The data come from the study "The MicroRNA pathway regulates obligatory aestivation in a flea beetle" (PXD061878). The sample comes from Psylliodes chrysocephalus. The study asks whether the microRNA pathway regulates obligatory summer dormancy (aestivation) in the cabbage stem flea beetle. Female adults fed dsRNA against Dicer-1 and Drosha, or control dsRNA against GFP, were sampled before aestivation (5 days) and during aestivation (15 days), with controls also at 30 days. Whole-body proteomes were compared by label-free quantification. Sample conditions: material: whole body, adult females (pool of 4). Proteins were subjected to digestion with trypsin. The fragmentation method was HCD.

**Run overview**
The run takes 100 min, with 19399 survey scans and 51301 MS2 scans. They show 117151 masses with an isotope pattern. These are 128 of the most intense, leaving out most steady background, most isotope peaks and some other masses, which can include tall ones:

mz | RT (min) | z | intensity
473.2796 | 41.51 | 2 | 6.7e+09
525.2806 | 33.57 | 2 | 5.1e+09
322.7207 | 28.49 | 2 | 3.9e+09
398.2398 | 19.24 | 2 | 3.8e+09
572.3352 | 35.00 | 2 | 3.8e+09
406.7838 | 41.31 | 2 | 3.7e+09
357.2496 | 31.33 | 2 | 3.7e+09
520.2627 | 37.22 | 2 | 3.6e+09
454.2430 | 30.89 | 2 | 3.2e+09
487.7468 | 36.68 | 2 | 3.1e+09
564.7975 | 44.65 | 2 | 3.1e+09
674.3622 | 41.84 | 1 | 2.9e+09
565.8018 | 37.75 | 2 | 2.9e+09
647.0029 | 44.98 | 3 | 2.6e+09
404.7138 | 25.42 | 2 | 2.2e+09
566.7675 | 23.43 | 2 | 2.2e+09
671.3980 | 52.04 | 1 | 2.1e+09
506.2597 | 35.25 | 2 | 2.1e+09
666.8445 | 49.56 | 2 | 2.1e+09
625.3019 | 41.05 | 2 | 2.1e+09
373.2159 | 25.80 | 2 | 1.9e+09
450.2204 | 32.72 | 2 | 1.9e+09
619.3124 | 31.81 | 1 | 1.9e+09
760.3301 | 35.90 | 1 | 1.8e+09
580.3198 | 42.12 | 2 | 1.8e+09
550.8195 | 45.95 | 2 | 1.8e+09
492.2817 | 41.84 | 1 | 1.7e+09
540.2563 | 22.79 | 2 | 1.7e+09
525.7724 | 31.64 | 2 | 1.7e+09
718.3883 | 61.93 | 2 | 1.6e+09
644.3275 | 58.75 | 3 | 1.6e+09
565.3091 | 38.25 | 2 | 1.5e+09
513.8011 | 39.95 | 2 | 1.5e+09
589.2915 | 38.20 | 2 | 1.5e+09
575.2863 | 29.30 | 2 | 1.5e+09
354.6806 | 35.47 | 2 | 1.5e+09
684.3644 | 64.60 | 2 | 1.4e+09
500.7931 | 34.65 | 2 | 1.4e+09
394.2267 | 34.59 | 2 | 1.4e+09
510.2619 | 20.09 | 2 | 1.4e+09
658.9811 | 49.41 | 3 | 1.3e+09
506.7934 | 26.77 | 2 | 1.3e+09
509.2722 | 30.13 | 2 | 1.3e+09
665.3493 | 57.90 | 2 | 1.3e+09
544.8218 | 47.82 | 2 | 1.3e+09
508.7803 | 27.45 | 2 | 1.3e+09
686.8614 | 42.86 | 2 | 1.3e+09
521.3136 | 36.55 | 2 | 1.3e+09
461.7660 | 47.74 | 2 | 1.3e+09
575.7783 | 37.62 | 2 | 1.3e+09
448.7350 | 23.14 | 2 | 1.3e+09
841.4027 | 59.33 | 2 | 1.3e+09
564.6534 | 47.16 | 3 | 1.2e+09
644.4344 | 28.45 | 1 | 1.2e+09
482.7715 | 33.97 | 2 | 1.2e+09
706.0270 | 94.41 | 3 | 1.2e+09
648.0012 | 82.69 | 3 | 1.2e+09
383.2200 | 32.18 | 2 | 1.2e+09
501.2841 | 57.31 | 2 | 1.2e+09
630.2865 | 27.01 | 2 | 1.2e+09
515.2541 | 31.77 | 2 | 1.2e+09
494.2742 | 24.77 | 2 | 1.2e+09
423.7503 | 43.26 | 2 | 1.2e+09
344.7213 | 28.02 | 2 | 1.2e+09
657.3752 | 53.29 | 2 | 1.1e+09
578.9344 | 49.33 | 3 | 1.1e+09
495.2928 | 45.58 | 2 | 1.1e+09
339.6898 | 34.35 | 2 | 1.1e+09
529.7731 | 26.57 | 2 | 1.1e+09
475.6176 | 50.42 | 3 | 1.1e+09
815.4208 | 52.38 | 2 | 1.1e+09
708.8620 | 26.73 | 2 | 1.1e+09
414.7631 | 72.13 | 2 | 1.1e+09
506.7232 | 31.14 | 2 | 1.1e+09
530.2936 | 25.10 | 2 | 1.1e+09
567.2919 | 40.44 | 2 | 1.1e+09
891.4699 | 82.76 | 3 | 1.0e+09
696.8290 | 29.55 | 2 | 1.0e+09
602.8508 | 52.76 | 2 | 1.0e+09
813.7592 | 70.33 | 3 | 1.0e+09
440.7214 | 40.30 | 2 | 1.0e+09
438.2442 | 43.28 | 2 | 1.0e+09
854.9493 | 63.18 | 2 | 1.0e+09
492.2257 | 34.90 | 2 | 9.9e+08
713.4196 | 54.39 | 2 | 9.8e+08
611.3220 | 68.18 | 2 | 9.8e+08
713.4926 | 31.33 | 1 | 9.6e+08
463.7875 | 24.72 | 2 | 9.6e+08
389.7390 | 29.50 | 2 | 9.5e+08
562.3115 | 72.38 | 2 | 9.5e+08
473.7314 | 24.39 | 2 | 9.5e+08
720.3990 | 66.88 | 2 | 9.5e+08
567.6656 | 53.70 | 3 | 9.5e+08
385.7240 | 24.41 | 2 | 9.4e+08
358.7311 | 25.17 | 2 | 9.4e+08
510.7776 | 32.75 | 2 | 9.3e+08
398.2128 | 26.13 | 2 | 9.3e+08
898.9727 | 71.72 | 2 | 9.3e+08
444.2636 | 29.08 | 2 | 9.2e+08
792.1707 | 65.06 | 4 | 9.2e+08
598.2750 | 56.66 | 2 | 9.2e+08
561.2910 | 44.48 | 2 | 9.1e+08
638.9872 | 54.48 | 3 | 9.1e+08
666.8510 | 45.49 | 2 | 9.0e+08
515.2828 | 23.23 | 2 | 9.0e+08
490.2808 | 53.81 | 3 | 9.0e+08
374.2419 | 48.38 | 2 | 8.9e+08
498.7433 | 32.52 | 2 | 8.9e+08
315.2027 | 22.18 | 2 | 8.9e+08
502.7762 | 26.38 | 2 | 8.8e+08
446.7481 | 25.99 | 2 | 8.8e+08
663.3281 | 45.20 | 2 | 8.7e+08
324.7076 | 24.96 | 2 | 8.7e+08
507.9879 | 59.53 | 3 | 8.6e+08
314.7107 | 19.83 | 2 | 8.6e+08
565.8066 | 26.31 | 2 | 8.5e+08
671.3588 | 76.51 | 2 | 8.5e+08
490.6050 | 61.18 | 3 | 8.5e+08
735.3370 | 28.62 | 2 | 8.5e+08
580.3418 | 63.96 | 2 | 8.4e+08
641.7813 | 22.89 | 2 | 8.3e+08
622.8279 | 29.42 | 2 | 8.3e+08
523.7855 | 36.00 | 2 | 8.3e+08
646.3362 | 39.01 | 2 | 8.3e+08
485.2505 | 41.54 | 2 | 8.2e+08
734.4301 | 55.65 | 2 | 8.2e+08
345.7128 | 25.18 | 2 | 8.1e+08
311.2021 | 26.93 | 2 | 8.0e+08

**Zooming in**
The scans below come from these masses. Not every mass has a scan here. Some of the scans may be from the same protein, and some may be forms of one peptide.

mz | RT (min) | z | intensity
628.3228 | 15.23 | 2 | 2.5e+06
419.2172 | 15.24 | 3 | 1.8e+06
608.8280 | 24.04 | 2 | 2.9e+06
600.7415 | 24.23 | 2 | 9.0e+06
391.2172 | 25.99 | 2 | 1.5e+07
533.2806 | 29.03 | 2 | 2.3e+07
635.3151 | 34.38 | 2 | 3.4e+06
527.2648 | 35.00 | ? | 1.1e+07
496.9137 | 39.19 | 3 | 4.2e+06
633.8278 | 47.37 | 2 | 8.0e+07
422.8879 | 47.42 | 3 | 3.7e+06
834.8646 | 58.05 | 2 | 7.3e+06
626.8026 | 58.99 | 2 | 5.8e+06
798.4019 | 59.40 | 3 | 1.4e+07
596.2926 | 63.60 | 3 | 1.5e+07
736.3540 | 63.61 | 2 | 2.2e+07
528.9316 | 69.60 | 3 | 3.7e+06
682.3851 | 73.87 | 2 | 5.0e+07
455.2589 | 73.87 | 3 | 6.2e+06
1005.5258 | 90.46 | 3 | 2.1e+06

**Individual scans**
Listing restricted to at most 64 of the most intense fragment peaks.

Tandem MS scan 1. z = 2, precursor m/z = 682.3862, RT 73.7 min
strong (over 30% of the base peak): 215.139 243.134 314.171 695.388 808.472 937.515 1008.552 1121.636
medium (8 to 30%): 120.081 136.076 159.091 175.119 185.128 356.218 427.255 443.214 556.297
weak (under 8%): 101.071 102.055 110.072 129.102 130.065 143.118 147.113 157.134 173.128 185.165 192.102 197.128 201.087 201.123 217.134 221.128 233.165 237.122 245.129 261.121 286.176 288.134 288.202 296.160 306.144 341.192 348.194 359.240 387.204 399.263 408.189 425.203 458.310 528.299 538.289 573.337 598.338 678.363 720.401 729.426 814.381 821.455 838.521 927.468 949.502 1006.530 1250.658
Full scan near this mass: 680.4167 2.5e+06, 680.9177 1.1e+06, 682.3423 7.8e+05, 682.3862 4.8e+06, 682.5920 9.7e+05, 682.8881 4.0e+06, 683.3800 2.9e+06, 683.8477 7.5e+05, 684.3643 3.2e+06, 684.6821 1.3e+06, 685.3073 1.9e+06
What it could be:
1. LEIAEIPYFIR (99%)
Source protein: Obscurin (PSYICH_LOCUS8494, A0A9P0GFX6)
Peak identities:
| m/z | ion |
|---|---|
| 102.06 | imm E |
| 120.08 | imm F |
| 136.08 | imm Y |
| 157.13 | internal IA-CO |
| 175.12 | y1 |
| 185.13 | internal IA |
| 201.09 | internal AE |
| 215.14 | a2 |
| 243.13 | b2 |
| 261.12 | internal PY |
| 288.20 | y2 |
| 296.16 | internal EIA-H2O |
| 314.17 | internal EIA |
| 348.19 | y5 2+ |
| 356.22 | b3 |
| 399.26 | a4 |
| 408.19 | internal PYF |
| 427.26 | b4 |
| 443.21 | internal EIAE |
| 528.30 | a5 |
| 538.29 | b5-H2O |
| 556.30 | b5 |
| 598.34 | y4 |
| 678.36 | y5-NH3 |
| 695.39 | y5 |
| 808.47 | y6 |
| 937.52 | y7 |
| 1008.55 | y8 |
| 1121.64 | y9 |

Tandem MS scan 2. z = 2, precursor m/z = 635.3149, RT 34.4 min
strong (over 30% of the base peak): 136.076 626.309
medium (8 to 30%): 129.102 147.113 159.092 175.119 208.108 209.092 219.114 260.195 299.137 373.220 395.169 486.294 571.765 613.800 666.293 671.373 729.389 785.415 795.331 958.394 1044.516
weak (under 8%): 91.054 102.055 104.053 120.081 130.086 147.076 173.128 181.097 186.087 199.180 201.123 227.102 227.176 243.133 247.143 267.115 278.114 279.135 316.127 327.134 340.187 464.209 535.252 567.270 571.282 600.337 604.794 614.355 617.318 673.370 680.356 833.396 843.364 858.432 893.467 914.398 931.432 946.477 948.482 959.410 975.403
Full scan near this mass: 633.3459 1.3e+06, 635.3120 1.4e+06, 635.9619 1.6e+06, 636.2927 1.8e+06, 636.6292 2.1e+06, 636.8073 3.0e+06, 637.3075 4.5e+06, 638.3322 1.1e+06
What it could be:
1. QPWEDQLPTR (99%)
Source protein: Obscurin (PSYICH_LOCUS8494, A0A9P0GFX6)
Peak identities:
| m/z | ion |
|---|---|
| 102.06 | imm E |
| 159.09 | imm W |
| 175.12 | y1 |
| 208.11 | b2-H2O |
| 209.09 | b2-NH3 |
| 373.22 | y3 |
| 395.17 | b3-NH3 |
| 571.28 | y9 2+ |
| 614.36 | y5 |
| 626.31 | parent-H2O 2+ |
| 729.39 | y6 |
| 858.43 | y7 |
| 1044.52 | y8 |

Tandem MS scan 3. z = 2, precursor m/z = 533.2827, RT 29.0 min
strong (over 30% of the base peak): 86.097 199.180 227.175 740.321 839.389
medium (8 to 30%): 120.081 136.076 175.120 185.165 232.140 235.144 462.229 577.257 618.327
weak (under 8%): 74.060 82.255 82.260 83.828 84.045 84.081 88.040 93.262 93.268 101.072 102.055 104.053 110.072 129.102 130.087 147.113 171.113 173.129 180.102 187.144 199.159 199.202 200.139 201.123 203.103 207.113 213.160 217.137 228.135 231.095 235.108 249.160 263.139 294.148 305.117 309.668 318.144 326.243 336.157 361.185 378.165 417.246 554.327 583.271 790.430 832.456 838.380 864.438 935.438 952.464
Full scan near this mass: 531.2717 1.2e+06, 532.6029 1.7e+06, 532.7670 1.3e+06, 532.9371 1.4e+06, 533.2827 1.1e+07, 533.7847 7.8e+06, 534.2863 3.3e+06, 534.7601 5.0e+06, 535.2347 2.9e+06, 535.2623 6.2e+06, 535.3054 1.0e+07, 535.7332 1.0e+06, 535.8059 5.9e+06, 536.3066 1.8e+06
What it could be:
1. LLVYDTEGR (99%)
Source protein: Obscurin (PSYICH_LOCUS8494, A0A9P0GFX6)
Peak identities:
| m/z | ion |
|---|---|
| 74.06 | imm T |
| 84.05 | imm E-H2O |
| 86.10 | imm L/I |
| 88.04 | imm D |
| 102.06 | imm E |
| 136.08 | imm Y |
| 175.12 | y1 |
| 185.17 | internal LV-CO |
| 199.18 | a2 |
| 203.10 | internal TE-CO |
| 213.16 | internal LV |
| 227.18 | b2 |
| 231.10 | internal TE |
| 232.14 | y2 |
| 235.14 | internal VY-CO |
| 263.14 | internal VY |
| 326.24 | b3 |
| 361.19 | y3 |
| 378.17 | internal VYD |
| 462.23 | y4 |
| 577.26 | y5 |
| 740.32 | y6 |
| 839.39 | y7 |
| 935.44 | y8-NH3 |
| 952.46 | y8 |

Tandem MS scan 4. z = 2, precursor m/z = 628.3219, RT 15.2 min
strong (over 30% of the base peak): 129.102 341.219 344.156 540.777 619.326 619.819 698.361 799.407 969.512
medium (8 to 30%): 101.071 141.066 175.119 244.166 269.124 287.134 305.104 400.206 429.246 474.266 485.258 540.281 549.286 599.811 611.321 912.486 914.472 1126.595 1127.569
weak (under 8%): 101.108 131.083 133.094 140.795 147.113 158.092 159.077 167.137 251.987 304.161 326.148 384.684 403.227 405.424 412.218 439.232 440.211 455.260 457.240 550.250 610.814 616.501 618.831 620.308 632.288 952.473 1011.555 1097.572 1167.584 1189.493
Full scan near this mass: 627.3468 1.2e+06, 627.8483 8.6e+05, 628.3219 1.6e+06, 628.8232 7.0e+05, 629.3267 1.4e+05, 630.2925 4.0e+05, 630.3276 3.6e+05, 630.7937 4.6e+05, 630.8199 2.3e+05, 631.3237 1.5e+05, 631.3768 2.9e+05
What it could be:
1. GTQGITSHAVER (99%)
Source protein: Obscurin (PSYICH_LOCUS8494, A0A9P0GFX6)
Peak identities:
| m/z | ion |
|---|---|
| 101.07 | imm Q |
| 131.08 | a2 |
| 141.07 | b2-H2O |
| 158.09 | y1-NH3 |
| 159.08 | b2 |
| 175.12 | y1 |
| 269.12 | b3-H2O |
| 287.13 | b3 |
| 304.16 | y2 |
| 326.15 | b4-H2O |
| 344.16 | b4 |
| 400.21 | y7 2+ |
| 403.23 | y3 |
| 429.25 | a5 |
| 439.23 | b5-H2O |
| 440.21 | b5-NH3 |
| 457.24 | b5 |
| 474.27 | y4 |
| 485.26 | y9 2+ |
| 540.28 | b6-H2O |
| 540.78 | y10-NH3 2+ |
| 549.29 | y10 2+ |
| 599.81 | y11 2+ |
| 611.32 | y5 |
| 619.33 | parent-H2O 2+ |
| 619.82 | parent-NH3 2+ |
| 698.36 | y6 |
| 799.41 | y7 |
| 912.49 | y8 |
| 952.47 | b10 |
| 969.51 | y9 |
| 1097.57 | y10 |

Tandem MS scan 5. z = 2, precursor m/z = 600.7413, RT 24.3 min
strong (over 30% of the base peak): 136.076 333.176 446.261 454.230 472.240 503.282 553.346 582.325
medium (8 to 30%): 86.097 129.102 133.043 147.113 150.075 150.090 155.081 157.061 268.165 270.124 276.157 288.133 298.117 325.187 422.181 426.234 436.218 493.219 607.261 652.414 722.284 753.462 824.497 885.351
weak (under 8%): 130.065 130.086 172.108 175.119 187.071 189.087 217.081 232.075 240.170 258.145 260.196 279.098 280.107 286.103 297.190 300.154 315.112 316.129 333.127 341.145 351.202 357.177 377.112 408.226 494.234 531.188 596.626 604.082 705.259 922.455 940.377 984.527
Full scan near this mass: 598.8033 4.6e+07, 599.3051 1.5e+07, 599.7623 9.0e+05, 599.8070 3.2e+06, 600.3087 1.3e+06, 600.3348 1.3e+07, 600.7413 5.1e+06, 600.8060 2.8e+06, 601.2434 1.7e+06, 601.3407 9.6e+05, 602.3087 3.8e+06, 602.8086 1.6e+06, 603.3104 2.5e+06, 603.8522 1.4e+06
What it could be:
1. EWYDNASC[Carbamidomethyl]R (99%)
Source protein: Obscurin (PSYICH_LOCUS8494, A0A9P0GFX6)
Peak identities:
| m/z | ion |
|---|---|
| 133.04 | imm C(cam) |
| 136.08 | imm Y |
| 175.12 | y1 |
| 288.13 | a2 |
| 298.12 | b2-H2O |
| 316.13 | b2 |
| 422.18 | y3 |
| 493.22 | y4 |
| 607.26 | y5 |
| 705.26 | y6-NH3 |
| 722.28 | y6 |
| 885.35 | y7 |

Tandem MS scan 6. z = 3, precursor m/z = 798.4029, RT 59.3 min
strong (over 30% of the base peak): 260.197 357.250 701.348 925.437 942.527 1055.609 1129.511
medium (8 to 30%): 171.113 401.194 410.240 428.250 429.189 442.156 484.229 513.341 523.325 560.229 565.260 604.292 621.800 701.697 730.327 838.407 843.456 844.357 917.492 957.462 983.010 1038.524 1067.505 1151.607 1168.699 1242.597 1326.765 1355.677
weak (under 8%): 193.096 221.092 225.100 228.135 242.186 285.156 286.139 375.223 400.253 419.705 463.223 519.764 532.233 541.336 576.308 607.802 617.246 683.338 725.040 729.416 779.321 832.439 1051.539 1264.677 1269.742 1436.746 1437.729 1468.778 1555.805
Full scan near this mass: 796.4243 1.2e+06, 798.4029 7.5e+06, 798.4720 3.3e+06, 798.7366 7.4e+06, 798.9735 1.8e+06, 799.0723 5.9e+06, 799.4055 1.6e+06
What it could be:
1. GYAHMGLNLGDLLISHPGGDDLK (99%)
Source protein: Obscurin (PSYICH_LOCUS8494, A0A9P0GFX6)
Peak identities:
| m/z | ion |
|---|---|
| 193.10 | a2 |
| 221.09 | b2 |
| 225.10 | internal SH |
| 228.14 | internal LN |
| 242.19 | y2-H2O |
| 260.20 | y2 |
| 285.16 | internal GLN |
| 286.14 | internal LGD |
| 375.22 | y3 |
| 401.19 | a4 |
| 419.71 | y8 2+ |
| 429.19 | b4 |
| 442.16 | internal PGGDD |
| 463.22 | y9 2+ |
| 519.76 | y10 2+ |
| 532.23 | a5 |
| 560.23 | b5 |
| 565.26 | b11 2+ |
| 576.31 | y11 2+ |
| 604.29 | y6 |
| 617.25 | b6 |
| 621.80 | b12 2+ |
| 683.34 | y7-H2O |
| 701.35 | y7 |
| 725.04 | y21 3+ |
| 730.33 | b7 |
| 832.44 | y16 2+ |
| 838.41 | y8 |
| 917.49 | y18 2+ |
| 925.44 | y9 |
| 957.46 | b9 |
| 983.01 | y19 2+ |
| 1038.52 | y10 |
| 1051.54 | y20 2+ |
| 1067.51 | b21 2+ |
| 1129.51 | b11 |
| 1151.61 | y11 |
| 1242.60 | b12 |
| 1264.68 | y12 |
| 1355.68 | b13 |
| 1436.75 | y14 |
| 1468.78 | b14 |
| 1555.81 | b15 |
Probably mixed in: GIVGTIIVNSEGVPIK, 2+, precursor 798.47. Ions: b2 171.11, y3 357.25, b5 428.25, y5 513.34, b6 541.34, y7 729.42, y8 843.46, y9 942.53, y10 1055.61, y11 1168.70, y12 1269.74, y13 1326.77

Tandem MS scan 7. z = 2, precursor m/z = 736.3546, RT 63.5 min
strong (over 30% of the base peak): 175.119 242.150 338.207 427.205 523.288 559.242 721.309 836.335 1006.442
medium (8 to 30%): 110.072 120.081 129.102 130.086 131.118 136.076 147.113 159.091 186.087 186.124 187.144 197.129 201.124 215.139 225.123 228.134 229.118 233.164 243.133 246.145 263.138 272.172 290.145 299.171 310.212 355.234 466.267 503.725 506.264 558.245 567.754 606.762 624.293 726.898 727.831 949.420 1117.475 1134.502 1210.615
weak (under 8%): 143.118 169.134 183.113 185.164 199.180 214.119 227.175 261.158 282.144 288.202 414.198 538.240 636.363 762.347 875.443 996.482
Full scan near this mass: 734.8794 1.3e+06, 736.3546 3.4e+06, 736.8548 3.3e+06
What it could be:
1. [Gln->pyro-Glu]-QLLQGLDYMHDR (99%)
Source protein: Obscurin (PSYICH_LOCUS8494, A0A9P0GFX6)
Peak identities:
| m/z | ion |
|---|---|
| 110.07 | imm H |
| 136.08 | imm Y |
| 175.12 | y1 |
| 186.09 | internal QG |
| 197.13 | a2 |
| 199.18 | internal LL-CO |
| 201.12 | internal LD-CO |
| 225.12 | b2 |
| 227.18 | internal LL |
| 229.12 | internal LD |
| 242.15 | internal LQ |
| 290.15 | y2 |
| 299.17 | internal LQG |
| 310.21 | a3 |
| 338.21 | b3 |
| 355.23 | internal LLQ |
| 414.20 | internal QGLD |
| 427.21 | y3 |
| 466.27 | b4 |
| 503.73 | y8 2+ |
| 506.26 | b5-NH3 |
| 523.29 | b5 |
| 558.25 | y4 |
| 559.24 | y9-NH3 2+ |
| 567.75 | y9 2+ |
| 624.29 | y10 2+ |
| 721.31 | y5 |
| 836.34 | y6 |
| 949.42 | y7 |
| 1006.44 | y8 |
| 1117.48 | y9-NH3 |
| 1134.50 | y9 |

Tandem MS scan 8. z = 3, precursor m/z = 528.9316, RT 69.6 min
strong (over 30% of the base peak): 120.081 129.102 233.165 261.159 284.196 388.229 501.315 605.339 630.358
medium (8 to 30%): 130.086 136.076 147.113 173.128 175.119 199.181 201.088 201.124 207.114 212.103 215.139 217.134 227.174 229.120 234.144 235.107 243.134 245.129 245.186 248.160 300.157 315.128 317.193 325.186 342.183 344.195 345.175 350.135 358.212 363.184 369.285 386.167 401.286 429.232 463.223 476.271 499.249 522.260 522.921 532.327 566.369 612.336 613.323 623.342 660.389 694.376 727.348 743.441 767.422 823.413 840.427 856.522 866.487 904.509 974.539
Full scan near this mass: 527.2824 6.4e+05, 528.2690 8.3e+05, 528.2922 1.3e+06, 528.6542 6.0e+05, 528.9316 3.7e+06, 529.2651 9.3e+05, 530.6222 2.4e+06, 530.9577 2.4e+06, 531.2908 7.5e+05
What it could be:
1. LDAYVEAEAFLESK (99%)
Source protein: Obscurin (PSYICH_LOCUS8494, A0A9P0GFX6)
Peak identities:
| m/z | ion |
|---|---|
| 120.08 | imm F |
| 129.10 | y1-H2O |
| 130.09 | y1-NH3 |
| 136.08 | imm Y |
| 147.11 | y1 |
| 201.12 | a2 |
| 229.12 | b2 |
| 234.14 | y2 |
| 300.16 | b3 |
| 345.18 | y3-H2O |
| 350.14 | internal DAY |
| 363.18 | y3 |
| 463.22 | b4 |
| 476.27 | y4 |
| 522.92 | parent-H2O 3+ |
| 605.34 | y5-H2O |
| 623.34 | y5 |
| 694.38 | y6 |
| 727.35 | y13-H2O 2+ |
| 823.41 | y7 |
Probably mixed in: IDQAAPMLIELAAAR, 3+, precursor 528.29. Ions: y1 175.12, y3 317.19, y4 388.23, b5 499.25, y5 501.32, y6 630.36, y7 743.44, b8 840.43, y8 856.52

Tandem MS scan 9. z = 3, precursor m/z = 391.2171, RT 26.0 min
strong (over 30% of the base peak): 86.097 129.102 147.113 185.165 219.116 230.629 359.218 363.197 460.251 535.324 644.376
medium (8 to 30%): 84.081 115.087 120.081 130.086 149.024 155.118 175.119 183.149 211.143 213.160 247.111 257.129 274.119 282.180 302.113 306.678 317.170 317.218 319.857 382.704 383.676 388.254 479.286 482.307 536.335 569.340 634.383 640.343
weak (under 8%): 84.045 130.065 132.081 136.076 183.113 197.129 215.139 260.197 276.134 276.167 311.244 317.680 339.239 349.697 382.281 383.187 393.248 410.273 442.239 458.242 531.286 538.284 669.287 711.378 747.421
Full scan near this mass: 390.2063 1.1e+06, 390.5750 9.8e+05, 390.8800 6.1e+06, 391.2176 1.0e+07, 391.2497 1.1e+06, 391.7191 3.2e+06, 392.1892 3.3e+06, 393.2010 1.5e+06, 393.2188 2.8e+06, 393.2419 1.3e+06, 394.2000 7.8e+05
What it could be:
1. DWKPLAPSTR at M+1 (99%)
Source protein: Obscurin (PSYICH_LOCUS8494, A0A9P0GFX6)
Peak identities:
| m/z | ion |
|---|---|
| 84.08 | imm K-NH3 |
| 86.10 | imm L/I |
| 175.12 | y1 |
| 230.63 | y4 2+ |
| 274.12 | a2 |
| 276.17 | y2 |
| 282.18 | internal PLA |
| 302.11 | b2 |
| 339.24 | internal KPL |
| 363.20 | y3 |
| 410.27 | internal KPLA |
| 442.24 | y4-H2O |
| 460.25 | y4 |
| 531.29 | y5 |
| 640.34 | b5 |
| 644.38 | y6 |
| 711.38 | b6 |

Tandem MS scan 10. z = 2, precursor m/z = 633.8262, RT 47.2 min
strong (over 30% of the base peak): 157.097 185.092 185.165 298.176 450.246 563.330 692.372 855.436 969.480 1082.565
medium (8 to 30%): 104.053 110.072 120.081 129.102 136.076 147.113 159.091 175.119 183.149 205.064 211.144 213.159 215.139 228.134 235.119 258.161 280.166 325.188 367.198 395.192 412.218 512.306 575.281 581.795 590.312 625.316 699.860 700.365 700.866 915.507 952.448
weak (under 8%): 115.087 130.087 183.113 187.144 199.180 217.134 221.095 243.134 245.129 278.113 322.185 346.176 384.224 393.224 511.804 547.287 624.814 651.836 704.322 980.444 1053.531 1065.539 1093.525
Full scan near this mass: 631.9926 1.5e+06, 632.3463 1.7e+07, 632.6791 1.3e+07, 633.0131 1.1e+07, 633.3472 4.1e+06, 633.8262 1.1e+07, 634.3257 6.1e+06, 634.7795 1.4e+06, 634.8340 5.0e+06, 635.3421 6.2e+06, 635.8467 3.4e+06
What it could be:
1. SPLNYEIGAFR (99%)
Source protein: Obscurin (PSYICH_LOCUS8494, A0A9P0GFX6)
Peak identities:
| m/z | ion |
|---|---|
| 120.08 | imm F |
| 136.08 | imm Y |
| 157.10 | a2 |
| 175.12 | y1 |
| 183.15 | internal PL-CO |
| 185.09 | b2 |
| 211.14 | internal PL |
| 215.14 | internal EI-CO |
| 228.13 | internal LN |
| 243.13 | internal EI |
| 278.11 | internal NY |
| 280.17 | b3-H2O |
| 298.18 | b3 |
| 322.19 | y2 |
| 325.19 | internal PLN |
| 384.22 | a4 |
| 393.22 | y3 |
| 395.19 | b4-NH3 |
| 412.22 | b4 |
| 450.25 | y4 |
| 547.29 | a5 |
| 563.33 | y5 |
| 575.28 | b5 |
| 581.80 | y10-NH3 2+ |
| 590.31 | y10 2+ |
| 625.32 | parent-NH3 2+ |
| 692.37 | y6 |
| 704.32 | b6 |
| 855.44 | y7 |
| 952.45 | y8-NH3 |
| 969.48 | y8 |
| 1065.54 | y9-NH3 |
| 1082.57 | y9 |

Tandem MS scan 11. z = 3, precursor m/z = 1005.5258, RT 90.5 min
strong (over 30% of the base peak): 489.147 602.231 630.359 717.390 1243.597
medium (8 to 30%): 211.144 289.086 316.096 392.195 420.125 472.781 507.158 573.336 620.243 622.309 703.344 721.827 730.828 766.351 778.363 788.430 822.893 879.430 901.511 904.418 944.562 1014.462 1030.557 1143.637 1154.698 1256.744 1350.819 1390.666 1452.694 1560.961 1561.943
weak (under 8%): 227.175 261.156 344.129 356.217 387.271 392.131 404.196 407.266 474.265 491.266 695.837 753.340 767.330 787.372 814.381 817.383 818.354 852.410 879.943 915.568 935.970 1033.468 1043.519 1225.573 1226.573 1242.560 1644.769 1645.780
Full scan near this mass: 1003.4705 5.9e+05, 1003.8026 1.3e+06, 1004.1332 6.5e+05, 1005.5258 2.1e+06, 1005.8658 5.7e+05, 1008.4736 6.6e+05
What it could be:
1. LISLHDAYETDDSLALILELASGGELVR at M+1 (90%)
Source protein: Obscurin (PSYICH_LOCUS8494, A0A9P0GFX6)
Peak identities:
| m/z | ion |
|---|---|
| 227.18 | b2 |
| 356.22 | internal ILE |
| 387.27 | y3 |
| 573.34 | y5 |
| 630.36 | y6 |
| 717.39 | y7 |
| 721.83 | b13-H2O 2+ |
| 730.83 | b13 2+ |
| 778.36 | b14-H2O 2+ |
| 787.37 | b14 2+ |
| 788.43 | y8 |
| 822.89 | b15 2+ |
| 879.43 | b16 2+ |
| 901.51 | y9 |
| 935.97 | b17 2+ |
| 1030.56 | y10 |
| 1143.64 | y11 |
| 1644.77 | b15 |
| 1645.78 | b15 M+1 |

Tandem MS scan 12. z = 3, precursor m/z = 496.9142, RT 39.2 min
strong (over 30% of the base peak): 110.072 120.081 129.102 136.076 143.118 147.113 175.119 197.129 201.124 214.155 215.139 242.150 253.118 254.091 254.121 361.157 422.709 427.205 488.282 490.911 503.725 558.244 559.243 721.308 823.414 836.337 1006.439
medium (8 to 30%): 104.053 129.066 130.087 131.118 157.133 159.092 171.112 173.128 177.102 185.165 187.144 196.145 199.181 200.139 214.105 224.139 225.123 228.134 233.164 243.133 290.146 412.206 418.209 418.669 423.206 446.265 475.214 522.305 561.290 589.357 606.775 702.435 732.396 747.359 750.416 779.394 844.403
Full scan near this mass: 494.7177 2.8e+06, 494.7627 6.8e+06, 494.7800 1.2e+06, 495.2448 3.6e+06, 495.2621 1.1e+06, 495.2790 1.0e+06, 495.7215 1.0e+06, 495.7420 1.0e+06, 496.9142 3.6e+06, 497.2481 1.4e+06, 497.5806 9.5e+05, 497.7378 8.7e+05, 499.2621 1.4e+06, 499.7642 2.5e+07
Compared with scan 7, this peptide measures about 17.03 Da heavier. The peaks in common include that scan's y1, y2, y3, y4, y5, y6, y8 and y8 2+. Moved by the same mass: scan 7's b2 to 242.15.
What it could be:
1. QLLQGLDYMHDR (99%)
Source protein: Obscurin (PSYICH_LOCUS8494, A0A9P0GFX6)
Peak identities:
| m/z | ion |
|---|---|
| 104.05 | imm M |
| 110.07 | imm H |
| 136.08 | imm Y |
| 143.12 | internal GL-CO |
| 171.11 | internal GL |
| 175.12 | y1 |
| 214.11 | y3 2+ |
| 214.16 | a2 |
| 224.14 | b2-H2O |
| 225.12 | b2-NH3 |
| 242.15 | b2 |
| 290.15 | y2 |
| 361.16 | y5 2+ |
| 418.67 | y6 2+ |
| 427.21 | y3 |
| 475.21 | y7 2+ |
| 490.91 | parent-H2O 3+ |
| 503.73 | y8 2+ |
| 522.31 | b5-H2O |
| 558.24 | y4 |
| 559.24 | y9-NH3 2+ |
| 721.31 | y5 |
| 750.42 | b7-H2O |
| 836.34 | y6 |
| 1006.44 | y8 |

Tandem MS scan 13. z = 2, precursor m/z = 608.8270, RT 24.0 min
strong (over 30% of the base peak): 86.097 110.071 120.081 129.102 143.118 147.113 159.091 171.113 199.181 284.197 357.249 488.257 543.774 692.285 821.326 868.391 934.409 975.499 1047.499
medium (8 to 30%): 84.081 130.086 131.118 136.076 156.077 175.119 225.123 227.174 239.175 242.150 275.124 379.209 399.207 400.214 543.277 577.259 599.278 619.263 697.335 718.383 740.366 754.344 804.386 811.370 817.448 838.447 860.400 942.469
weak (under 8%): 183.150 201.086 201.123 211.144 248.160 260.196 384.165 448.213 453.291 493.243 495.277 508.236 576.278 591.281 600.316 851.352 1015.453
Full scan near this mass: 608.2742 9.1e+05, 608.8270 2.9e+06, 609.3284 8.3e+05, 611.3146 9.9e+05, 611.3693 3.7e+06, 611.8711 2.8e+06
What it could be:
1. IQHGNFYPLK (99%)
Source protein: Obscurin (PSYICH_LOCUS8494, A0A9P0GFX6)
Peak identities:
| m/z | ion |
|---|---|
| 84.08 | imm K-NH3 |
| 86.10 | imm L/I |
| 110.07 | imm H |
| 120.08 | imm F |
| 129.10 | y1-H2O |
| 130.09 | y1-NH3 |
| 136.08 | imm Y |
| 147.11 | y1 |
| 225.12 | b2-NH3 |
| 242.15 | b2 |
| 260.20 | y2 |
| 357.25 | y3 |
| 379.21 | b3 |
| 488.26 | y8 2+ |
| 543.77 | y9-NH3 2+ |
| 600.32 | parent-NH3 2+ |
| 697.34 | b6 |
| 838.45 | y7 |
| 860.40 | b7 |
| 975.50 | y8 |
Probably mixed in: AVLIEDEGESR, 2+, precursor 609.30. Ions: b2 171.11, y1 175.12, b3 284.20, y4 448.21, y5 577.26, y6 692.29, y7 821.33, y8 934.41, y9 1047.50

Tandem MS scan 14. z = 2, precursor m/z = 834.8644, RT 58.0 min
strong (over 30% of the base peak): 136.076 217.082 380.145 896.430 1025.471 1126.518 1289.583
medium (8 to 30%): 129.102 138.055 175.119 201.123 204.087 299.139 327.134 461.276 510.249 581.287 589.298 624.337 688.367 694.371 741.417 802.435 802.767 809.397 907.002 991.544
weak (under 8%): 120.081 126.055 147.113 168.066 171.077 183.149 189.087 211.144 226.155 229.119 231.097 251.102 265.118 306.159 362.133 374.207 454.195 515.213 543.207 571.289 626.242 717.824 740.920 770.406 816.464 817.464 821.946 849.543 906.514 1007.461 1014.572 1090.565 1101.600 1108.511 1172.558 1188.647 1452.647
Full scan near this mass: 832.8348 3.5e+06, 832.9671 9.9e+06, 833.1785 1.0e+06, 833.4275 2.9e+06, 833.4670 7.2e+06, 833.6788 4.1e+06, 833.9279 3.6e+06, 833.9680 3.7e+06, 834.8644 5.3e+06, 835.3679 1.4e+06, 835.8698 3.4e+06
What it could be:
1. TDYYTESDIAGFMR (99%)
Source protein: Obscurin (PSYICH_LOCUS8494, A0A9P0GFX6)
Peak identities:
| m/z | ion |
|---|---|
| 120.08 | imm F |
| 136.08 | imm Y |
| 175.12 | y1 |
| 189.09 | a2 |
| 201.12 | internal DI-CO |
| 217.08 | b2 |
| 229.12 | internal DI |
| 231.10 | internal TE |
| 265.12 | internal YT |
| 299.14 | internal YY-CO |
| 306.16 | y2 |
| 327.13 | internal YY |
| 362.13 | b3-H2O |
| 380.15 | b3 |
| 510.25 | y4 |
| 515.21 | a4 |
| 543.21 | b4 |
| 581.29 | y5 |
| 626.24 | b5-H2O |
| 694.37 | y6 |
| 717.82 | y12-H2O 2+ |
| 809.40 | y7 |
| 896.43 | y8 |
| 1007.46 | y9-H2O |
| 1025.47 | y9 |
| 1108.51 | y10-H2O |
| 1126.52 | y10 |
| 1289.58 | y11 |
| 1452.65 | y12 |

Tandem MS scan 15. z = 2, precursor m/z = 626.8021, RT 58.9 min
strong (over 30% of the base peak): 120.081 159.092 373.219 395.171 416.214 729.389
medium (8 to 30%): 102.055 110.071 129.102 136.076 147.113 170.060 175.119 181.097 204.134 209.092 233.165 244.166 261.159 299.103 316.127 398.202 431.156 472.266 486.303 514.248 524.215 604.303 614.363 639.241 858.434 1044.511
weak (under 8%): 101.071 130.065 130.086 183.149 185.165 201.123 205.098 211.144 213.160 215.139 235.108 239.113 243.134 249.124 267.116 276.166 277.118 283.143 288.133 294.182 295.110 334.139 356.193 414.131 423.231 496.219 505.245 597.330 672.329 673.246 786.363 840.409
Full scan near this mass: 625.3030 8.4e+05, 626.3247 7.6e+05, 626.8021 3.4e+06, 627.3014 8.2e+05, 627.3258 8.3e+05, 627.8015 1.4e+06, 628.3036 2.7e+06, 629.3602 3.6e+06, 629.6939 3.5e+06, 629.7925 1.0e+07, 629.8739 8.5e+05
Compared with scan 2, this peptide measures about 17.03 Da lighter. Shared peaks include scan 2's y1, y3, y5, y6, y7 and y8.
What it could be:
1. [Gln->pyro-Glu]-QPWEDQLPTR (99%)
Source protein: Obscurin (PSYICH_LOCUS8494, A0A9P0GFX6)
Peak identities:
| m/z | ion |
|---|---|
| 101.07 | imm Q |
| 102.06 | imm E |
| 159.09 | imm W |
| 175.12 | y1 |
| 181.10 | a2 |
| 183.15 | internal LP-CO |
| 209.09 | b2 |
| 211.14 | internal LP |
| 276.17 | y2 |
| 288.13 | internal WE-CO |
| 316.13 | internal WE |
| 356.19 | y3-NH3 |
| 373.22 | y3 |
| 395.17 | b3 |
| 431.16 | internal WED |
| 486.30 | y4 |
| 496.22 | a4 |
| 514.25 | y8-NH3 2+ |
| 524.22 | b4 |
| 597.33 | y5-NH3 |
| 614.36 | y5 |
| 639.24 | b5 |
| 729.39 | y6 |
| 858.43 | y7 |
| 1044.51 | y8 |

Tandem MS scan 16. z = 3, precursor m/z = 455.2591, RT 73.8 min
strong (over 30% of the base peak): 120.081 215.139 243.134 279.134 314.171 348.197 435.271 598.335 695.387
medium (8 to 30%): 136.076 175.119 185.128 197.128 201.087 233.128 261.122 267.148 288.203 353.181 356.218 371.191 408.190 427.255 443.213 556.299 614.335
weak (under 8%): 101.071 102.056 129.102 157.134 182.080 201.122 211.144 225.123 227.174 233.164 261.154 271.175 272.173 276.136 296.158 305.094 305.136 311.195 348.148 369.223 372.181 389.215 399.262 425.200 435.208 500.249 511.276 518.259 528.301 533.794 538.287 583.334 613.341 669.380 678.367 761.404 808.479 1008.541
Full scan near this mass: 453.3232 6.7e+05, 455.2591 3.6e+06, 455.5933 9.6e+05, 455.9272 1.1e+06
Same neutral mass as scan 1, in a different charge state and at about the same time. The peaks in common include that scan's b4, b5, y1, y2, y4, y5, y5 2+ and y6.
What it could be:
1. LEIAEIPYFIR (99%)
Source protein: Obscurin (PSYICH_LOCUS8494, A0A9P0GFX6)
Peak identities:
| m/z | ion |
|---|---|
| 102.06 | imm E |
| 120.08 | imm F |
| 136.08 | imm Y |
| 157.13 | internal IA-CO |
| 175.12 | y1 |
| 185.13 | internal IA |
| 201.09 | internal AE |
| 211.14 | internal IP |
| 215.14 | a2 |
| 225.12 | b2-H2O |
| 233.13 | internal PY-CO |
| 243.13 | b2 |
| 261.12 | internal PY |
| 271.18 | y2-NH3 |
| 288.20 | y2 |
| 296.16 | internal EIA-H2O |
| 314.17 | internal EIA |
| 348.20 | y5 2+ |
| 356.22 | b3 |
| 399.26 | a4 |
| 408.19 | internal PYF |
| 427.26 | b4 |
| 435.27 | y3 |
| 443.21 | internal EIAE |
| 528.30 | a5 |
| 538.29 | b5-H2O |
| 556.30 | b5 |
| 598.34 | y4 |
| 669.38 | b6 |
| 678.37 | y5-NH3 |
| 695.39 | y5 |
| 808.48 | y6 |

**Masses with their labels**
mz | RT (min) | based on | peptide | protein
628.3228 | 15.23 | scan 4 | GTQGITSHAVER | Obscurin (A0A9P0GFX6)
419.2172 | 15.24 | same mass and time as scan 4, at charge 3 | GTQGITSHAVER | Obscurin (A0A9P0GFX6)
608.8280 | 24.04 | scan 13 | IQHGNFYPLK | Obscurin (A0A9P0GFX6)
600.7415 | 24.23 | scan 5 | EWYDNASC[Carbamidomethyl]R | Obscurin (A0A9P0GFX6)
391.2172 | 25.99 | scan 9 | DWKPLAPSTR at M+1 | Obscurin (A0A9P0GFX6)
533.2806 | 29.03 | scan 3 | LLVYDTEGR | Obscurin (A0A9P0GFX6)
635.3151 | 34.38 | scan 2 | QPWEDQLPTR | Obscurin (A0A9P0GFX6)
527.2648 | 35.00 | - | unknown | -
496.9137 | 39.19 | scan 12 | QLLQGLDYMHDR | Obscurin (A0A9P0GFX6)
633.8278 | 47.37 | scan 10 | SPLNYEIGAFR | Obscurin (A0A9P0GFX6)
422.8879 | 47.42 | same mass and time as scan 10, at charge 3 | SPLNYEIGAFR | Obscurin (A0A9P0GFX6)
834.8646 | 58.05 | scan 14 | TDYYTESDIAGFMR | Obscurin (A0A9P0GFX6)
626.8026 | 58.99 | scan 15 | [Gln->pyro-Glu]-QPWEDQLPTR | Obscurin (A0A9P0GFX6)
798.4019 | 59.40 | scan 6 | GYAHMGLNLGDLLISHPGGDDLK | Obscurin (A0A9P0GFX6)
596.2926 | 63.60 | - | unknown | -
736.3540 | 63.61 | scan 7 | [Gln->pyro-Glu]-QLLQGLDYMHDR | Obscurin (A0A9P0GFX6)
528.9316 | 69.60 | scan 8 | LDAYVEAEAFLESK | Obscurin (A0A9P0GFX6)
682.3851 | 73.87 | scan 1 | LEIAEIPYFIR | Obscurin (A0A9P0GFX6)
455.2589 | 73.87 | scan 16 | LEIAEIPYFIR | Obscurin (A0A9P0GFX6)
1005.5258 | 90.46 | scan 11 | LISLHDAYETDDSLALILELASGGELVR at M+1 | Obscurin (A0A9P0GFX6)

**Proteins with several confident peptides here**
- Scans 1, 2, 3, 4, 5, 6, 7, 8, 9, 10, 11, 12, 13, 14, 15 and 16: 13 peptides of Obscurin (PSYICH_LOCUS8494, A0A9P0GFX6). These scans cover residues 3285-3295, 3327-3336, 3419-3430, 3466-3493, 3499-3547, 3557-3566, 3644-3652, 3691-3699, 3742-3762 and 3863-3876 of its 4436 residues.